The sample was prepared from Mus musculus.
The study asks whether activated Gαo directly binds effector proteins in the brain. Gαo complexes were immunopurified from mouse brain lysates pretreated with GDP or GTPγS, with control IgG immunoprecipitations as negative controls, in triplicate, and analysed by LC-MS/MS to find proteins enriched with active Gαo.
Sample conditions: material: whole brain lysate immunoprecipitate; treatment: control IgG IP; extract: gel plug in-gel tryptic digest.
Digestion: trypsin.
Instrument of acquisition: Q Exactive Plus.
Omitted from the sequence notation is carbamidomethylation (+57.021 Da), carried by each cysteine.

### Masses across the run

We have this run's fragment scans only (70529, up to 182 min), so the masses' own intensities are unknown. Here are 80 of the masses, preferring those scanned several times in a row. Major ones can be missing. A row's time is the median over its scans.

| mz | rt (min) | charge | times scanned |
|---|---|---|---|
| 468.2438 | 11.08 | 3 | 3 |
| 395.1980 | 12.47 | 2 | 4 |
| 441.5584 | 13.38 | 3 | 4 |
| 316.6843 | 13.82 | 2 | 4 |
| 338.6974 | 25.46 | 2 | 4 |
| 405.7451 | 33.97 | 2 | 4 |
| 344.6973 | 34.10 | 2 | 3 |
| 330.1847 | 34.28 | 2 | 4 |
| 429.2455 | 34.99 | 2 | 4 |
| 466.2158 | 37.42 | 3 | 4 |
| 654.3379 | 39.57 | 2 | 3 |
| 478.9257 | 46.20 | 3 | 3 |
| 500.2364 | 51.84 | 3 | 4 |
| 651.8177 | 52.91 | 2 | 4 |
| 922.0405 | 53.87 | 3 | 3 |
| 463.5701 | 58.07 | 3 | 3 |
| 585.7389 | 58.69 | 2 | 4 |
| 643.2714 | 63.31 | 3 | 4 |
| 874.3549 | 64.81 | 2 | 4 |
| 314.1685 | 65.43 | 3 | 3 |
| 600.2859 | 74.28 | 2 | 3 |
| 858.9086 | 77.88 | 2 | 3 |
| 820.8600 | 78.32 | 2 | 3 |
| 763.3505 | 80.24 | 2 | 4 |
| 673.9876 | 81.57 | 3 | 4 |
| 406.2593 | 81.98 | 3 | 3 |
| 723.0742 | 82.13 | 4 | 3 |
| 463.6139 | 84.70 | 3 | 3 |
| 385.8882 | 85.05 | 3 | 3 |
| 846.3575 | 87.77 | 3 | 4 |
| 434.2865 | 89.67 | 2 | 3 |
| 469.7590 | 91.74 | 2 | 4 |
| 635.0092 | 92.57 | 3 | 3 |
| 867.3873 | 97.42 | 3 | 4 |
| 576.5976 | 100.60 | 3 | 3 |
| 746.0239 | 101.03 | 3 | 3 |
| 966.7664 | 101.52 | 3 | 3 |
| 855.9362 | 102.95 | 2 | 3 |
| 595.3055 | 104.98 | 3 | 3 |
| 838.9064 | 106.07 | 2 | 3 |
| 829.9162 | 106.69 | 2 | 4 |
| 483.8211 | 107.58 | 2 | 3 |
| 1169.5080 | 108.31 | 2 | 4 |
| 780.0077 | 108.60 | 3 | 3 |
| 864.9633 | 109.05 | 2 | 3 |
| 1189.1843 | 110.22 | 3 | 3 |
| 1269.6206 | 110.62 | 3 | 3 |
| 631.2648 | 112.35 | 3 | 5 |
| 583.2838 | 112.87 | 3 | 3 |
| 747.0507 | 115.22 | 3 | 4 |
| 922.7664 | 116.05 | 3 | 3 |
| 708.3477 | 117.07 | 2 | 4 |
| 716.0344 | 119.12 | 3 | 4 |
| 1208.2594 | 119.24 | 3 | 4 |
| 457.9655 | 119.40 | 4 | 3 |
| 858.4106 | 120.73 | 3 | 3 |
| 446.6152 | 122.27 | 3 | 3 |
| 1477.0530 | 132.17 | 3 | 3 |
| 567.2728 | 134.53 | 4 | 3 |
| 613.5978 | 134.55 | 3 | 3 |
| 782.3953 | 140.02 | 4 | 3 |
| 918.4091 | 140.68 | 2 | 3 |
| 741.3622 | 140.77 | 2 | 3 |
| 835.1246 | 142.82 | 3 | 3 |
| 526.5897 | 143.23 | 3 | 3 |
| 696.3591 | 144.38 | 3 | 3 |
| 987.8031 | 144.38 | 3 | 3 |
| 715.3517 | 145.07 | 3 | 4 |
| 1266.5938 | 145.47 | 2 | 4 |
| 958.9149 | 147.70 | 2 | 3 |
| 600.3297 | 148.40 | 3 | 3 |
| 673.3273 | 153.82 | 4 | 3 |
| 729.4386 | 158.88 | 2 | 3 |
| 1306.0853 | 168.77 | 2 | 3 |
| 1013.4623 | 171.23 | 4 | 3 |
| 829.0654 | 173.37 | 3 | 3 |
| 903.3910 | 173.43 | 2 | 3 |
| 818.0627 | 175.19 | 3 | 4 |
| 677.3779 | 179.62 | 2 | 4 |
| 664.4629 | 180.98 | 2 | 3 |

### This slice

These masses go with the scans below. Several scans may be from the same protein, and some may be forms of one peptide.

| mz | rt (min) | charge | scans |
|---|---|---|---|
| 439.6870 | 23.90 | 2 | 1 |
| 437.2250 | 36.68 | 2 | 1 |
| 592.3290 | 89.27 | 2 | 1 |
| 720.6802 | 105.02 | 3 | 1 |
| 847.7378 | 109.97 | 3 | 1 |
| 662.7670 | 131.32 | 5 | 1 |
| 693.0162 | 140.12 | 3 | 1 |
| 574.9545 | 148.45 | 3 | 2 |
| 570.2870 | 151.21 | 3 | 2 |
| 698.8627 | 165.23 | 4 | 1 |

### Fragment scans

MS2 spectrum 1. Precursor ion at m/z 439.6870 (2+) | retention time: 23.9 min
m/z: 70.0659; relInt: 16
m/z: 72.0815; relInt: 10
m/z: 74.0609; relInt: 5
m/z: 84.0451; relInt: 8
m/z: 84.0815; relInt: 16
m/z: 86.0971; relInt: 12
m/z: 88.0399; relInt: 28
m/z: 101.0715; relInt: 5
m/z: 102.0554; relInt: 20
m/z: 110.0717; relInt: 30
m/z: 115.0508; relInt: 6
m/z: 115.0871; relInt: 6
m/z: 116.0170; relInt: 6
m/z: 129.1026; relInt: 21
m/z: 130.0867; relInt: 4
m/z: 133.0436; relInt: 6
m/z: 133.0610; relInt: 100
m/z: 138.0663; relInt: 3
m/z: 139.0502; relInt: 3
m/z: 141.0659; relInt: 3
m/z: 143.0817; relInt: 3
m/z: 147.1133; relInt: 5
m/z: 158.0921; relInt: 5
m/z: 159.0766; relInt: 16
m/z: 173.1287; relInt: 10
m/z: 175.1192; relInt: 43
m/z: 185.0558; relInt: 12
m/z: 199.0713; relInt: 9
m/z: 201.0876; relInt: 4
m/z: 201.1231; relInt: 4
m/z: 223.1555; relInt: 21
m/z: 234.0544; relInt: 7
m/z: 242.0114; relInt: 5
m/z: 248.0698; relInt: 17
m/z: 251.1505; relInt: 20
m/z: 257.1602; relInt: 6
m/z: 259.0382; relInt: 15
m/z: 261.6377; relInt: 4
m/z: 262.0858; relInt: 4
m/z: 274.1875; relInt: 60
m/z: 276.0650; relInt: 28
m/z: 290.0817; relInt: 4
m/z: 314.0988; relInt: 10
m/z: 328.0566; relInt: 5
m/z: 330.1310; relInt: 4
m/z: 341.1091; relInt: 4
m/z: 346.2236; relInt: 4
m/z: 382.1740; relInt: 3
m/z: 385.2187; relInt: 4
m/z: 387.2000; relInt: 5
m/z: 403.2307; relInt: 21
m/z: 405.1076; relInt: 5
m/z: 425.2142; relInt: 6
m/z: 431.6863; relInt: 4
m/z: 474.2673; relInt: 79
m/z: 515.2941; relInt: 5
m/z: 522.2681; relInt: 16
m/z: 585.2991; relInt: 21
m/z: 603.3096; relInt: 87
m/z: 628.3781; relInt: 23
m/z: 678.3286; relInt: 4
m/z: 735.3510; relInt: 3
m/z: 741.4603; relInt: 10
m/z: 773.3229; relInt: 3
Peak assignments: 175.12 y1+ +R | 274.19 y2+ +V | 403.23 y3+ +E | 474.27 y4+ +A | 603.31 y5+ +E | 382.17 y6++ +C | 276.07 b2+ +DC | 405.11 b3+ +E | 158.09 y1-NH3+ | 257.16 y2-NH3+ | 385.22 y3-H2O+ | 585.30 y5-H2O+ | 88.04 a1+ | 248.07 a2+ | 201.09 int. EA | 262.09 int. CE-CO | 290.08 int. CE | 330.13 int. EAE | 72.08 immonium V | 84.05 immonium E-H2O | 102.06 immonium E | 133.04 immonium C(cam)
Proposed peptide: DCEAEVR (confidence 99%)
Protein: Serine/threonine-protein phosphatase 2A 65 kDa regulatory subunit A alpha isoform (Ppp2r1a, Q76MZ3) (or a close relative)

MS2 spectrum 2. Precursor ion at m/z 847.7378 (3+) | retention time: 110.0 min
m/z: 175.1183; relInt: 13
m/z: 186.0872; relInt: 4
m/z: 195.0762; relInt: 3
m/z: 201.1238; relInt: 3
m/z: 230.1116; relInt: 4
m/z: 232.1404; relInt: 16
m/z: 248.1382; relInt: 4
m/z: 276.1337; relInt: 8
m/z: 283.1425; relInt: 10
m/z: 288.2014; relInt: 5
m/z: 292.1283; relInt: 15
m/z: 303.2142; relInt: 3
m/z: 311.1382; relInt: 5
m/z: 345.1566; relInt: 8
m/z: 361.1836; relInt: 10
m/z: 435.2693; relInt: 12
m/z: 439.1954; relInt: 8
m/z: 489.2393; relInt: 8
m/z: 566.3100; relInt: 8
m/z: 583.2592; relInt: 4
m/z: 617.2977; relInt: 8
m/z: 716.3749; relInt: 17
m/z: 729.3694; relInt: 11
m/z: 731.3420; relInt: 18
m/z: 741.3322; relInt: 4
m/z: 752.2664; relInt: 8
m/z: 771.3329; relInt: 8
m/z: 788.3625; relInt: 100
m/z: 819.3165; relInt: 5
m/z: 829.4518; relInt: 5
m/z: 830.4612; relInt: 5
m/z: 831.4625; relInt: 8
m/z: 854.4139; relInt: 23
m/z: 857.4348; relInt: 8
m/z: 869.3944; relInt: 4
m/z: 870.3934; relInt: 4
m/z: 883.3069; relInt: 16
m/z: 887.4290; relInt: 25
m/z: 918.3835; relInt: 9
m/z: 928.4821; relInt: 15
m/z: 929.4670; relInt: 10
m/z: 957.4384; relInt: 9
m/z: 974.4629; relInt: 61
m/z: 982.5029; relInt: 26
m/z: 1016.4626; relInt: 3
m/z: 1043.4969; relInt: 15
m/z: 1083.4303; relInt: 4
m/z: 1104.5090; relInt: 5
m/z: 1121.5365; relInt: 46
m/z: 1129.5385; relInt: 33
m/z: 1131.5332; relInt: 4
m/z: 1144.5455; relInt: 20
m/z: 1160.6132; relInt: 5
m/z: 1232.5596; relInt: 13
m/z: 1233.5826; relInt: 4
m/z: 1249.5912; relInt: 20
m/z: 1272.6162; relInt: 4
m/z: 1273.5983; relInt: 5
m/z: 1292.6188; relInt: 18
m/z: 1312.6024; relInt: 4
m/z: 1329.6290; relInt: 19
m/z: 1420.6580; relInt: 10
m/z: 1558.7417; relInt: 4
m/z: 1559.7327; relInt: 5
Peak assignments: 175.12 y1+ +R | 232.14 y2+ +G | 361.18 y3+ +E | 489.24 y4+ +Q | 617.30 y5+ +Q | 731.34 y6+ +N | 788.36 y7+ +G | 887.43 y8+ +V | 974.46 y9+ +S | 1121.54 y10+ +F | 1249.59 y11+ +Q | 1559.73 y13+ +FY | 345.16 b3+ +LAC | 583.26 b5+ +TH | 741.33 b7+ +TG | 854.41 b8+ +I | 1129.54 b10+ +QF | 1292.62 b11+ +Y | 1420.66 b12+ +Q | 771.33 y7-NH3+ | 870.39 y8-NH3+ | 957.44 y9-NH3+ | 1104.51 y10-NH3+ | 1232.56 y11-NH3+ | 248.14 int. QF-CO | 276.13 int. QF | 283.14 int. FY-CO | 292.13 int. YQ | 311.14 int. FY | 439.20 int. QFY
Proposed peptide: LACTHTGIQFYQFSVGNQQEGR (confidence 99%)
Protein: WD repeat-containing protein 7 (Wdr7, Q920I9)

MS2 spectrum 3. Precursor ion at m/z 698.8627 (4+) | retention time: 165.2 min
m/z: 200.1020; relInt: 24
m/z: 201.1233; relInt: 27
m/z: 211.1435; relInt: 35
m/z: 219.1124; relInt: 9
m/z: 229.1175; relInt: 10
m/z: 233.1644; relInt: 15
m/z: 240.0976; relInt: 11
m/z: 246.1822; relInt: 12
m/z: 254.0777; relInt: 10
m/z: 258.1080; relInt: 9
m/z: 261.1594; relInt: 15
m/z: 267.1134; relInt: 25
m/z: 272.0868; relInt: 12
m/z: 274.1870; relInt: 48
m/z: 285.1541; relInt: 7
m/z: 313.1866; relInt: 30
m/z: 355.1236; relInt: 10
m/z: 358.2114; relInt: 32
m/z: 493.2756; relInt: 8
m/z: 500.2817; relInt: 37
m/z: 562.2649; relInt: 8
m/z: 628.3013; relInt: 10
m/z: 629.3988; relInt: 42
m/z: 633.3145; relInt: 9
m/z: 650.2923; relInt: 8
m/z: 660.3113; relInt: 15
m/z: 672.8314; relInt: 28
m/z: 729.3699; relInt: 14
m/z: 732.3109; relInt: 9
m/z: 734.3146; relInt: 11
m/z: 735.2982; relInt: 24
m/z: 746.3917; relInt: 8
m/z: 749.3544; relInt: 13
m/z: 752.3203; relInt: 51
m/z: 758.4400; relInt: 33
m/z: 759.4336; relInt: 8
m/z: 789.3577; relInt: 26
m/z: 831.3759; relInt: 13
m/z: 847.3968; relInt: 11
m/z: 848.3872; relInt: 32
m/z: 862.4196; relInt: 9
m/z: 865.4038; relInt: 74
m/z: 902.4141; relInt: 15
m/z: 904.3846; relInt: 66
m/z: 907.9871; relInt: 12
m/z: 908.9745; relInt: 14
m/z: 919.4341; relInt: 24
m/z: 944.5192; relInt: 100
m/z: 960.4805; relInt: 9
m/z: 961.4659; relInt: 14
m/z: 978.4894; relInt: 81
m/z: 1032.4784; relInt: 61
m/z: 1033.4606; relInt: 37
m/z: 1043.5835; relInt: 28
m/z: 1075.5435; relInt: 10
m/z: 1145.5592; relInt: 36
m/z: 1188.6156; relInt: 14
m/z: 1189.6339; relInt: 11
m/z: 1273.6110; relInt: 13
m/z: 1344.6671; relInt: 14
Peak assignments: 274.19 y2+ +VR | 500.28 y4+ +PE | 660.31 y5+ +C | 789.36 y6+ +E | 904.38 y7+ +D | 1032.48 y8+ +K | 1145.56 y9+ +L | 1273.61 y10+ +Q | 1344.67 y11+ +A | 672.83 y11++ | 729.37 y12++ +L | 907.99 y15++ +PLF | 272.09 b2+ +(+42.01)-DN | 752.32 b6+ | 865.40 b7+ +L | 978.49 b8+ +L | 1075.54 b9+ +P | 1188.62 b10+ +L | 628.30 y10-H2O++ | 254.08 b2-H2O+ | 355.12 b3-H2O+ | 734.31 b6-H2O+ | 735.30 b6-NH3+ | 847.40 b7-H2O+ | 848.39 b7-NH3+ | 960.48 b8-H2O+ | 961.47 b8-NH3+ | 200.10 int. AQ | 201.12 int. EV-CO | 211.14 int. LP | 229.12 int. EV | 233.16 int. LF-CO | 261.16 int. LF | 313.19 int. LAQ | 358.21 int. PLF | 493.28 int. IEHL
Proposed peptide: (+42.01)-DNTIEHLLPLFLAQLKDECPEVR (confidence 45%) or other (confidence 55%)
Protein: Serine/threonine-protein phosphatase 2A 65 kDa regulatory subunit A alpha isoform (Ppp2r1a, Q76MZ3), if the peptide is right

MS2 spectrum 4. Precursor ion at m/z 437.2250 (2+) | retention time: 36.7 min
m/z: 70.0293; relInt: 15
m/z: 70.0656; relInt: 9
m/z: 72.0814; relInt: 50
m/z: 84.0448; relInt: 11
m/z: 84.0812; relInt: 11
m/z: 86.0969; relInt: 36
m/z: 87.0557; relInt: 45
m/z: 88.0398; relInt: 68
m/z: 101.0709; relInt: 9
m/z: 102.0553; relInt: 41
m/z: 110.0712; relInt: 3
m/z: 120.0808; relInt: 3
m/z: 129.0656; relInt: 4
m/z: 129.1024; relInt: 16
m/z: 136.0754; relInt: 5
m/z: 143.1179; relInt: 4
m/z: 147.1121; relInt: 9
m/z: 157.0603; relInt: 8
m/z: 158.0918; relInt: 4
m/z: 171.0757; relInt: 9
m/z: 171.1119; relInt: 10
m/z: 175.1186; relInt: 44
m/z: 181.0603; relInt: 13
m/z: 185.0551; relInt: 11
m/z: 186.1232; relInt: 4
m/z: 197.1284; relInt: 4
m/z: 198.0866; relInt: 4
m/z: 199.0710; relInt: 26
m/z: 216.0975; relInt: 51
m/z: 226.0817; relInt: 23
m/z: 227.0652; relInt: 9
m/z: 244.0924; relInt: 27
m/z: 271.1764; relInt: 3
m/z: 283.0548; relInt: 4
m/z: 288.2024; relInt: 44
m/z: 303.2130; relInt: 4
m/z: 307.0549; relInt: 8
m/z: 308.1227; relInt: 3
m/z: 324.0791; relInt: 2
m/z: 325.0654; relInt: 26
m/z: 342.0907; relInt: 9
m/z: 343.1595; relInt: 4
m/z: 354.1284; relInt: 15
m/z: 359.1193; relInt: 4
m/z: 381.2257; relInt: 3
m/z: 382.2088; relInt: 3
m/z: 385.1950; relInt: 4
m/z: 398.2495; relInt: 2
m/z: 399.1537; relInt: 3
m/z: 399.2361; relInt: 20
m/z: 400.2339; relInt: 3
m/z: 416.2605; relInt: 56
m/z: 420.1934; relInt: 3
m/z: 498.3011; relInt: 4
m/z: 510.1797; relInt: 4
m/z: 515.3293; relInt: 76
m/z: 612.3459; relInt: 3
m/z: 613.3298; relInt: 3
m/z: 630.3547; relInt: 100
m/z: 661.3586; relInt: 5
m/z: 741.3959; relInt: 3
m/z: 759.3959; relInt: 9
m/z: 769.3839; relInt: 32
Peak assignments: 175.12 y1+ +R | 288.20 y2+ +L | 416.26 y3+ +Q | 515.33 y4+ +V | 630.35 y5+ +D | 759.40 y6+ +E | 244.09 b2+ +NE | 359.12 b3+ +D | 158.09 y1-NH3+ | 271.18 y2-NH3+ | 398.25 y3-H2O+ | 399.24 y3-NH3+ | 498.30 y4-NH3+ | 612.35 y5-H2O+ | 613.33 y5-NH3+ | 226.08 b2-H2O+ | 227.07 b2-NH3+ | 342.09 b3-NH3+ | 87.06 a1+ | 216.10 a2+ | 343.16 int. DVQ | 72.08 immonium V | 84.04 immonium E-H2O | 86.10 immonium L/I | 88.04 immonium D | 101.07 immonium Q | 102.06 immonium E
Proposed peptide: NEDVQLR (confidence 99%)
Protein: Serine/threonine-protein phosphatase 2A 65 kDa regulatory subunit A alpha isoform (Ppp2r1a, Q76MZ3) (or a close relative)

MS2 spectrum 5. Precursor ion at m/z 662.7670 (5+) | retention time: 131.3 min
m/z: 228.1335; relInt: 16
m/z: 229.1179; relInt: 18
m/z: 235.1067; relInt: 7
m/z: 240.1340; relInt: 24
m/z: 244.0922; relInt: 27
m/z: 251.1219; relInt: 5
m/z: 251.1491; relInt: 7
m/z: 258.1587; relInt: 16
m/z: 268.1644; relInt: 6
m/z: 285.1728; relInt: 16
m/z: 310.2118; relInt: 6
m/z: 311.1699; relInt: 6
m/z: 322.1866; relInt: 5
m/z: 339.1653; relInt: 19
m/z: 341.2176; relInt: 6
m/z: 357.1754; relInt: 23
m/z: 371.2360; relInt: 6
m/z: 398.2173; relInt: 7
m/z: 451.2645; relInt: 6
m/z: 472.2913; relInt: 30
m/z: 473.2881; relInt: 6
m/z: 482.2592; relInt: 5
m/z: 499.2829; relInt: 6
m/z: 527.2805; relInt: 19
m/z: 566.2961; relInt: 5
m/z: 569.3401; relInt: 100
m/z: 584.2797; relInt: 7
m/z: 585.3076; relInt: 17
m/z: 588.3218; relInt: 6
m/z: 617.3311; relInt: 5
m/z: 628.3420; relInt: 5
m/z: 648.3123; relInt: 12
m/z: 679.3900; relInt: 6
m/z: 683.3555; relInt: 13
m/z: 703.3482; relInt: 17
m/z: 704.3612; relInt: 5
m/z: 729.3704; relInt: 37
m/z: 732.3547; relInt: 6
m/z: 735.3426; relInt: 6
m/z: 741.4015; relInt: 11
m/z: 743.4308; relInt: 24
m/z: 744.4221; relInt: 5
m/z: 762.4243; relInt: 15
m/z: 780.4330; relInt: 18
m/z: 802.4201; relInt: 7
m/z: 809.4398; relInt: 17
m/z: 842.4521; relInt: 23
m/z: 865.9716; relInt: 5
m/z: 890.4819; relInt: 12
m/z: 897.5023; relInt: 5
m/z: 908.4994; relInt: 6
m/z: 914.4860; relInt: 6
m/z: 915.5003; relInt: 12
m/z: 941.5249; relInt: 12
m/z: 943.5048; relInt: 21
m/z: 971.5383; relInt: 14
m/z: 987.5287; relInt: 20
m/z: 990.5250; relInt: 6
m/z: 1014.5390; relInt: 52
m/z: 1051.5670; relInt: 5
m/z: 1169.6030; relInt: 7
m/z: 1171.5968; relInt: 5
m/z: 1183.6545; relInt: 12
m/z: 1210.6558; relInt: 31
Peak assignments: 472.29 y4+ | 569.34 y5+ +P | 285.17 y5++ | 729.37 y6+ +C | 842.45 y7+ +I | 941.52 y8+ +V | 1183.65 y10+ +EL | 890.48 y23+++ | 527.28 b5+ | 628.34 b17+++ | 258.16 y2-H2O+ | 228.13 y4-NH3++ | 990.53 b18-H2O++ | 499.28 a5+ | 339.17 int. ENL-H2O | 341.22 int. NLI | 357.18 int. ENL | 451.26 int. HSLL
Proposed peptide: AVENLIPPVQHSLLDQKDKELVICPPVTR via the M+1 peak (confidence 90%)
Protein: WD repeat-containing protein 7 (Wdr7, Q920I9)

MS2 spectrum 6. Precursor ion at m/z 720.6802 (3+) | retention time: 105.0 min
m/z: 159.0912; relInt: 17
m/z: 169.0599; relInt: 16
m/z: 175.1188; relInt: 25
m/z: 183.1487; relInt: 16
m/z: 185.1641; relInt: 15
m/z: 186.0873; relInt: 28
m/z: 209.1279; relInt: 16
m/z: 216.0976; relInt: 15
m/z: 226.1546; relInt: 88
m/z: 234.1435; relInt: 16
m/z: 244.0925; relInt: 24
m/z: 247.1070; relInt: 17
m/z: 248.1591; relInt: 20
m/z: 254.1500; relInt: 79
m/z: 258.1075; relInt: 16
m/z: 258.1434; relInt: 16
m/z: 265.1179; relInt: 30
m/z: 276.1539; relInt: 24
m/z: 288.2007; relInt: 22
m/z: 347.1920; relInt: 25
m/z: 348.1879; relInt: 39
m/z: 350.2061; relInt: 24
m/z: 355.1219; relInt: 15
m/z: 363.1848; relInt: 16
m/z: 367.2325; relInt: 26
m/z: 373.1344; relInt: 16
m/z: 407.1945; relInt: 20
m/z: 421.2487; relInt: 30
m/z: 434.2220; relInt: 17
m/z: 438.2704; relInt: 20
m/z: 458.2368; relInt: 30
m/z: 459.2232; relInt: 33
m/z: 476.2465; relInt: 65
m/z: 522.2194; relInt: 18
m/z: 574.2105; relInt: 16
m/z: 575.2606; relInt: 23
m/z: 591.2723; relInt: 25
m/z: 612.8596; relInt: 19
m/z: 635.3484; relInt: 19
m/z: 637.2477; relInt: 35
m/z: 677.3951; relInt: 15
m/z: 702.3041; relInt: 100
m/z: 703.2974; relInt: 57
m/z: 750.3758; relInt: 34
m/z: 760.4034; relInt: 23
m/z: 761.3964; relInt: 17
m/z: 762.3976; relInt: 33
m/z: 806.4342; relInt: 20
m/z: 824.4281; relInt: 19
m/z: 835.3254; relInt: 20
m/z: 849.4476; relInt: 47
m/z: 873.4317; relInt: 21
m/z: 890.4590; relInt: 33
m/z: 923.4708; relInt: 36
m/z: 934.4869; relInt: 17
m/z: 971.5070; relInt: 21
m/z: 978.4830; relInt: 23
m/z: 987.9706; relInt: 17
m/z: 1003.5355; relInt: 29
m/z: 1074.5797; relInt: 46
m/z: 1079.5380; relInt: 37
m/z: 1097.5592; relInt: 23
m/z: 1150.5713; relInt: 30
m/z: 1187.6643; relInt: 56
Peak assignments: 276.15 y2+ +EK | 347.19 y3+ +A | 591.27 y5+ +ED | 923.47 y15++ | 987.97 y16++ +E | 186.09 b2+ +AN | 258.14 y2-H2O+ | 169.06 b2-NH3+
Proposed peptide: ANEEELKRLDEELEDAEK (confidence 90%)
Protein: 26S proteasome non-ATPase regulatory subunit 6 (Psmd6, Q99JI4)

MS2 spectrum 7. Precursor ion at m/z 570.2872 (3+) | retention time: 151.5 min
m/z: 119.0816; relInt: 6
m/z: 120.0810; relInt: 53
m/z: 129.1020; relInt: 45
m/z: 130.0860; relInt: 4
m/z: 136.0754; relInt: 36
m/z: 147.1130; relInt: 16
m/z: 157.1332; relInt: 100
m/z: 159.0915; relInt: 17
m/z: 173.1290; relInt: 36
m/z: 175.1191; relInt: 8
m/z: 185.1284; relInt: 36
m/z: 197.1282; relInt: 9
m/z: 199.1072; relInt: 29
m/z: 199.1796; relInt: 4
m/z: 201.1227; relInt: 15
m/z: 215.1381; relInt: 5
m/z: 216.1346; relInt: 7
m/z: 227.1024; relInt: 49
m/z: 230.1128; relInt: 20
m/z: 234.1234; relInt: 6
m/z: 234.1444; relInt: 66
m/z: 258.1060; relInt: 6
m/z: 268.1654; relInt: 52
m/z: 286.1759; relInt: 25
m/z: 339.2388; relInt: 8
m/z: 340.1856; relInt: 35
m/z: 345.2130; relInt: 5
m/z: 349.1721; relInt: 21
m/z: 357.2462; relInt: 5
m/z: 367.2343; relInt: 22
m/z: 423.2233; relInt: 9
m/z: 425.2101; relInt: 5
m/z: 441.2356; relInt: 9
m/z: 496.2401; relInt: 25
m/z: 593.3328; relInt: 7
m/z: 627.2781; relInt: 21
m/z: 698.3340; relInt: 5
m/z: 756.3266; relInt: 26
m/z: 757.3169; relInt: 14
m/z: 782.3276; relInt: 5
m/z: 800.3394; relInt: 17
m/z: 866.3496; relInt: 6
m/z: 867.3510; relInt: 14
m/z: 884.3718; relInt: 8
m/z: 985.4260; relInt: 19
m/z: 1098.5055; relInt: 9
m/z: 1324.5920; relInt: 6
Peak assignments: 147.11 y1+ +K | 234.14 y2+ +S | 349.17 y3+ +D | 496.24 y4+ +F | 627.28 y5+ +M | 756.33 y6+ +Q(+0.98) | 884.37 y7+ +Q | 985.43 y8+ +T | 1098.51 y9+ +L | 1324.59 y11+ +PE | 185.13 b2+ +AL | 286.18 b3+ +T | 129.10 y1-H2O+ | 130.09 y1-NH3+ | 216.13 y2-H2O+ | 867.35 y7-NH3+ | 268.17 b3-H2O+ | 367.23 b4-H2O+ | 593.33 b6-H2O+ | 157.13 a2+ | 173.13 int. TV-CO | 197.13 int. VP | 199.11 int. PE-CO | 201.12 int. TV | 215.14 int. LT | 227.10 int. PE | 230.11 int. TQ | 258.11 int. QQ(+0.98) | 340.19 int. PEL | 441.24 int. PELT | 698.33 int. PELTQQ(+0.98) | 120.08 immonium F
Proposed peptide: ALTVPELTQQ(+0.98)MFDSK (confidence 98%)
Protein: Tubulin beta-2A chain (Tubb2a, Q7TMM9) (or a close relative)

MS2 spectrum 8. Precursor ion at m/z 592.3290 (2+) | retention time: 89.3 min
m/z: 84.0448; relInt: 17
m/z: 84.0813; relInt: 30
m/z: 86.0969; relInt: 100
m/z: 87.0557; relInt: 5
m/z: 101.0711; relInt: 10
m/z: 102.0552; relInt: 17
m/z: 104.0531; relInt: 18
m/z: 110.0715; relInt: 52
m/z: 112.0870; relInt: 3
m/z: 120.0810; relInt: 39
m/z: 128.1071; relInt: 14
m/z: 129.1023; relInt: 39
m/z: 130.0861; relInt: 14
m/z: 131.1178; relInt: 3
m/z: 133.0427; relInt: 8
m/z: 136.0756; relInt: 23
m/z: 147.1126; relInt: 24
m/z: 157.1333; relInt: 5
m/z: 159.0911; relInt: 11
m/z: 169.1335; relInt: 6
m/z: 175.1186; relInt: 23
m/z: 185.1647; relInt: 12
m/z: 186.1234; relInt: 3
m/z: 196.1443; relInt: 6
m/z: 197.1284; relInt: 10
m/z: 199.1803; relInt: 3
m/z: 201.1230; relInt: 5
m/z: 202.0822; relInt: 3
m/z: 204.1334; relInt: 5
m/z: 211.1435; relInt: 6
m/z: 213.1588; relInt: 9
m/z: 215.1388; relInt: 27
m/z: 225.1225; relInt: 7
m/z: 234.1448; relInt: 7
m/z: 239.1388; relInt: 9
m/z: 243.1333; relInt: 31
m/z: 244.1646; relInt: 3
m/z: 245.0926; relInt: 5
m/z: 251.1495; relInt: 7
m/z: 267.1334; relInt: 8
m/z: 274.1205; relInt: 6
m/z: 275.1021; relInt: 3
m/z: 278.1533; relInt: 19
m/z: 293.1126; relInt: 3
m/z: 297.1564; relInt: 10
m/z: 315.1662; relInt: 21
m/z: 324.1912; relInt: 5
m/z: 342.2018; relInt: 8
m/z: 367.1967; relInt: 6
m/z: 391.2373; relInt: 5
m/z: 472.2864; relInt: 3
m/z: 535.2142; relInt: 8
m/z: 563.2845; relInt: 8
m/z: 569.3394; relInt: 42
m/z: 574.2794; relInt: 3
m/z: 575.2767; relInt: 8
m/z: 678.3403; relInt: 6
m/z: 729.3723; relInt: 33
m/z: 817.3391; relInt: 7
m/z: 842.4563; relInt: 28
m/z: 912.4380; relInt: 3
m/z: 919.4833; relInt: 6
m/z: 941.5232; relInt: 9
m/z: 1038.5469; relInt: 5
Peak assignments: 175.12 y1+ +R | 472.29 y4+ +PVT | 569.34 y5+ +P | 729.37 y6+ +C | 842.46 y7+ +I | 941.52 y8+ +V | 243.13 b2+ +EL | 342.20 b3+ +V | 225.12 b2-H2O+ | 324.19 b3-H2O+ | 102.06 a1+ | 215.14 a2+ | 84.04 immonium E-H2O | 86.10 immonium L/I | 112.09 immonium R-NH3 | 133.04 immonium C(cam)
Proposed peptide: ELVICPPVTR (confidence 99%)
Protein: WD repeat-containing protein 7 (Wdr7, Q920I9)

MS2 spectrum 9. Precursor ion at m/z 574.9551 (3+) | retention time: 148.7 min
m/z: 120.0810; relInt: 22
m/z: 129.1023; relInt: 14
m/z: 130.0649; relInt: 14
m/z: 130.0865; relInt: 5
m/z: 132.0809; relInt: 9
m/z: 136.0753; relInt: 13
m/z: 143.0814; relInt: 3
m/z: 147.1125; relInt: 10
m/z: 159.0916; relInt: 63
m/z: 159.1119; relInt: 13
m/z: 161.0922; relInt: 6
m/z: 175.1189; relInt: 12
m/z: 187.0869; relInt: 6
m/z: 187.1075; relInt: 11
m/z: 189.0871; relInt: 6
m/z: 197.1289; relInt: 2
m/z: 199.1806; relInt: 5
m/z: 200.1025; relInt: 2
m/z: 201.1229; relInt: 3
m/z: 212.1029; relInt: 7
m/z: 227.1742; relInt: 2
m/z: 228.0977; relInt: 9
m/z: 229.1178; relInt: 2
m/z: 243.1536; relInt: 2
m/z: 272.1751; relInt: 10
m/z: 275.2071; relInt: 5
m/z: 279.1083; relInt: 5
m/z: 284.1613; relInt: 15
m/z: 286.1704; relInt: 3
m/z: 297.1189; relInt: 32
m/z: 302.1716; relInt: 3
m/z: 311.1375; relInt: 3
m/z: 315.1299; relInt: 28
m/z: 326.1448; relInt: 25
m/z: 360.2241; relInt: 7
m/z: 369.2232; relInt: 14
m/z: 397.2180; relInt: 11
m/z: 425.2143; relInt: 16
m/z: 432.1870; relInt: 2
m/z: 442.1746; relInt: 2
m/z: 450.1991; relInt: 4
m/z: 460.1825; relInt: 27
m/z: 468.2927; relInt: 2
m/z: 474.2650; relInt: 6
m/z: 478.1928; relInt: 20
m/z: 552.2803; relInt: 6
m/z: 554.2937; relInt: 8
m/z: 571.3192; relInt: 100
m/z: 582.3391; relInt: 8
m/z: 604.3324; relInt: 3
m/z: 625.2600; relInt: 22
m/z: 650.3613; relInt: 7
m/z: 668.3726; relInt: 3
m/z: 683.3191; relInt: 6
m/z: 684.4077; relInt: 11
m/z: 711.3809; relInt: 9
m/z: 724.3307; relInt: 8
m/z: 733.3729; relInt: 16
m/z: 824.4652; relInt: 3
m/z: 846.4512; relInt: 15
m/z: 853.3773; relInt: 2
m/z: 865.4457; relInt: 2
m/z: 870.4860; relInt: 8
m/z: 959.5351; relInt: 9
Peak assignments: 147.11 y1+ +K | 360.22 y3+ +NV | 474.27 y4+ +N | 571.32 y5+ +P | 684.41 y6+ +I | 870.49 y7+ +W | 228.10 b2+ +(+26.02)-NS | 315.13 b3+ +S | 478.19 b4+ +Y | 625.26 b5+ +F | 724.33 b6+ +V | 853.38 b7+ +E | 129.10 y1-H2O+ | 130.09 y1-NH3+ | 554.29 y5-NH3+ | 297.12 b3-H2O+ | 460.18 b4-H2O+ | 200.10 a2+ | 450.20 a4+ | 201.12 int. VE-CO | 212.10 int. PN | 229.12 int. VE | 311.14 int. YF | 326.14 int. PNN | 425.21 int. PNNV | 120.08 immonium F | 136.08 immonium Y | 159.09 immonium W
Proposed peptide: (+26.02)-NSSYFVEWIPNNVK (confidence 90%)
Protein: Tubulin beta-2A chain (Tubb2a, Q7TMM9) (or a close relative)

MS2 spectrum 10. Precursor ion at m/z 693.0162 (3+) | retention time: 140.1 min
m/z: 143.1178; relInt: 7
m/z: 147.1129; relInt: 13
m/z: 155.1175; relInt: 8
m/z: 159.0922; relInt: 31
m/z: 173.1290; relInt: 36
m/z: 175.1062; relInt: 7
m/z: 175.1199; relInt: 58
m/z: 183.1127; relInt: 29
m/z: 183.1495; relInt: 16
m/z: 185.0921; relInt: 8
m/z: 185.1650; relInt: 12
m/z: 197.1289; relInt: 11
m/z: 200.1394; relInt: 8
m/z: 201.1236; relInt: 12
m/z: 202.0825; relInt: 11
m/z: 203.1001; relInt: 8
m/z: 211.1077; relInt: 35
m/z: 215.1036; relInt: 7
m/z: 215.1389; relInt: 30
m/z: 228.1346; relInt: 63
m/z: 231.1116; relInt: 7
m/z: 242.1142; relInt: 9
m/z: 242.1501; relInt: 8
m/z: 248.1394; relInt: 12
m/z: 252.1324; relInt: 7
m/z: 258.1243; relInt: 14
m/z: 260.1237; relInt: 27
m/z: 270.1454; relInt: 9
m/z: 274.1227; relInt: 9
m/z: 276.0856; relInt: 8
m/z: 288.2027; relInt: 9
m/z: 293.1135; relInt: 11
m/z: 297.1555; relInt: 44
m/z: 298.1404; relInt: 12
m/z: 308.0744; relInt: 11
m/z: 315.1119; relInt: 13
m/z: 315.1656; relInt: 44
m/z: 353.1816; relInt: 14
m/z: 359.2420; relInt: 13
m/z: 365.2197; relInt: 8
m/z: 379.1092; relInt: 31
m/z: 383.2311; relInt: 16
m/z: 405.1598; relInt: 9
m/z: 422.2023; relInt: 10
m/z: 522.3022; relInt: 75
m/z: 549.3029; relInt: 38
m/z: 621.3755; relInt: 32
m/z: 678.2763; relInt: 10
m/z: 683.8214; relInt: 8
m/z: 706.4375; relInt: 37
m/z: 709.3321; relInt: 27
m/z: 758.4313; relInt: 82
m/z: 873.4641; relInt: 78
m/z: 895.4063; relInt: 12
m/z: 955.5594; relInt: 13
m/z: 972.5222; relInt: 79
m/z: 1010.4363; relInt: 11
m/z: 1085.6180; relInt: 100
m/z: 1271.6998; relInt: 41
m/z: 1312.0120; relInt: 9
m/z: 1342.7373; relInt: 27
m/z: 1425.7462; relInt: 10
Peak assignments: 175.12 y1+ +R | 288.20 y2+ +I | 359.24 y3+ +A | 522.30 y4+ +Y | 621.38 y5+ +V | 758.43 y6+ +H | 873.46 y7+ +D | 972.52 y8+ +V | 1085.62 y9+ +L | 1271.70 y10+ +W | 1342.74 y11+ +A | 228.13 b2+ +LN | 315.17 b3+ +S | 895.41 b15++ | 211.11 b2-NH3+ | 297.16 b3-H2O+ | 298.14 b3-NH3+ | 200.14 a2+ | 173.13 int. SL-CO | 183.11 int. SL-H2O | 201.12 int. SL | 202.08 int. NS | 215.10 int. VD | 258.12 int. AW | 274.12 int. LC | 308.07 int. CM(+15.99) | 379.11 int. CM(+15.99)A | 405.16 int. M(+15.99)AW | 159.09 immonium W
Proposed peptide: LNSLCM(+15.99)AWLVDHVYAIR (confidence 99%)
Protein: Serine/threonine-protein phosphatase 2A 65 kDa regulatory subunit A alpha isoform (Ppp2r1a, Q76MZ3) (or a close relative)

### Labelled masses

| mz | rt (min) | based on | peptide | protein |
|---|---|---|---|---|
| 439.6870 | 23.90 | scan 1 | DCEAEVR | Ppp2r1a (or a close relative) |
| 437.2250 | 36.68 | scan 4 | NEDVQLR | Ppp2r1a (or a close relative) |
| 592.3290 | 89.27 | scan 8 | ELVICPPVTR | Wdr7 |
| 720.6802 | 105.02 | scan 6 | ANEEELKRLDEELEDAEK | Psmd6 |
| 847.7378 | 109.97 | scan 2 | LACTHTGIQFYQFSVGNQQEGR | Wdr7 |
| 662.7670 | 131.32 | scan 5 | AVENLIPPVQHSLLDQKDKELVICPPVTR via the M+1 peak | Wdr7 |
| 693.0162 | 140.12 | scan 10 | LNSLCM(+15.99)AWLVDHVYAIR | Ppp2r1a (or a close relative) |
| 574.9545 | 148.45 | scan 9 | (+26.02)-NSSYFVEWIPNNVK | Tubb2a (or a close relative) |
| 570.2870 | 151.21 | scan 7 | ALTVPELTQQ(+0.98)MFDSK | Tubb2a (or a close relative) |
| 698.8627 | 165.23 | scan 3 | (+42.01)-DNTIEHLLPLFLAQLKDECPEVR (only a guess) | Ppp2r1a, if the peptide is right |

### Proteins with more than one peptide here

- Scans 1, 4 and 10: 3 peptides of Serine/threonine-protein phosphatase 2A 65 kDa regulatory subunit A alpha isoform (Ppp2r1a, Q76MZ3). These scans cover residues 22-28, 293-299 and 443-459 of its 589 residues. Each could also come from a close relative. Scan 3 may belong here too.
- Scans 2, 5 and 8: 3 peptides of WD repeat-containing protein 7 (Wdr7, Q920I9). These scans cover residues 107-128 and 303-331 of its 1489 residues.
- Scans 7 and 9: 2 peptides of Tubulin beta-2A chain (Tubb2a, Q7TMM9). These scans cover residues 283-297 and 337-350 of its 445 residues. Each could also come from a close relative.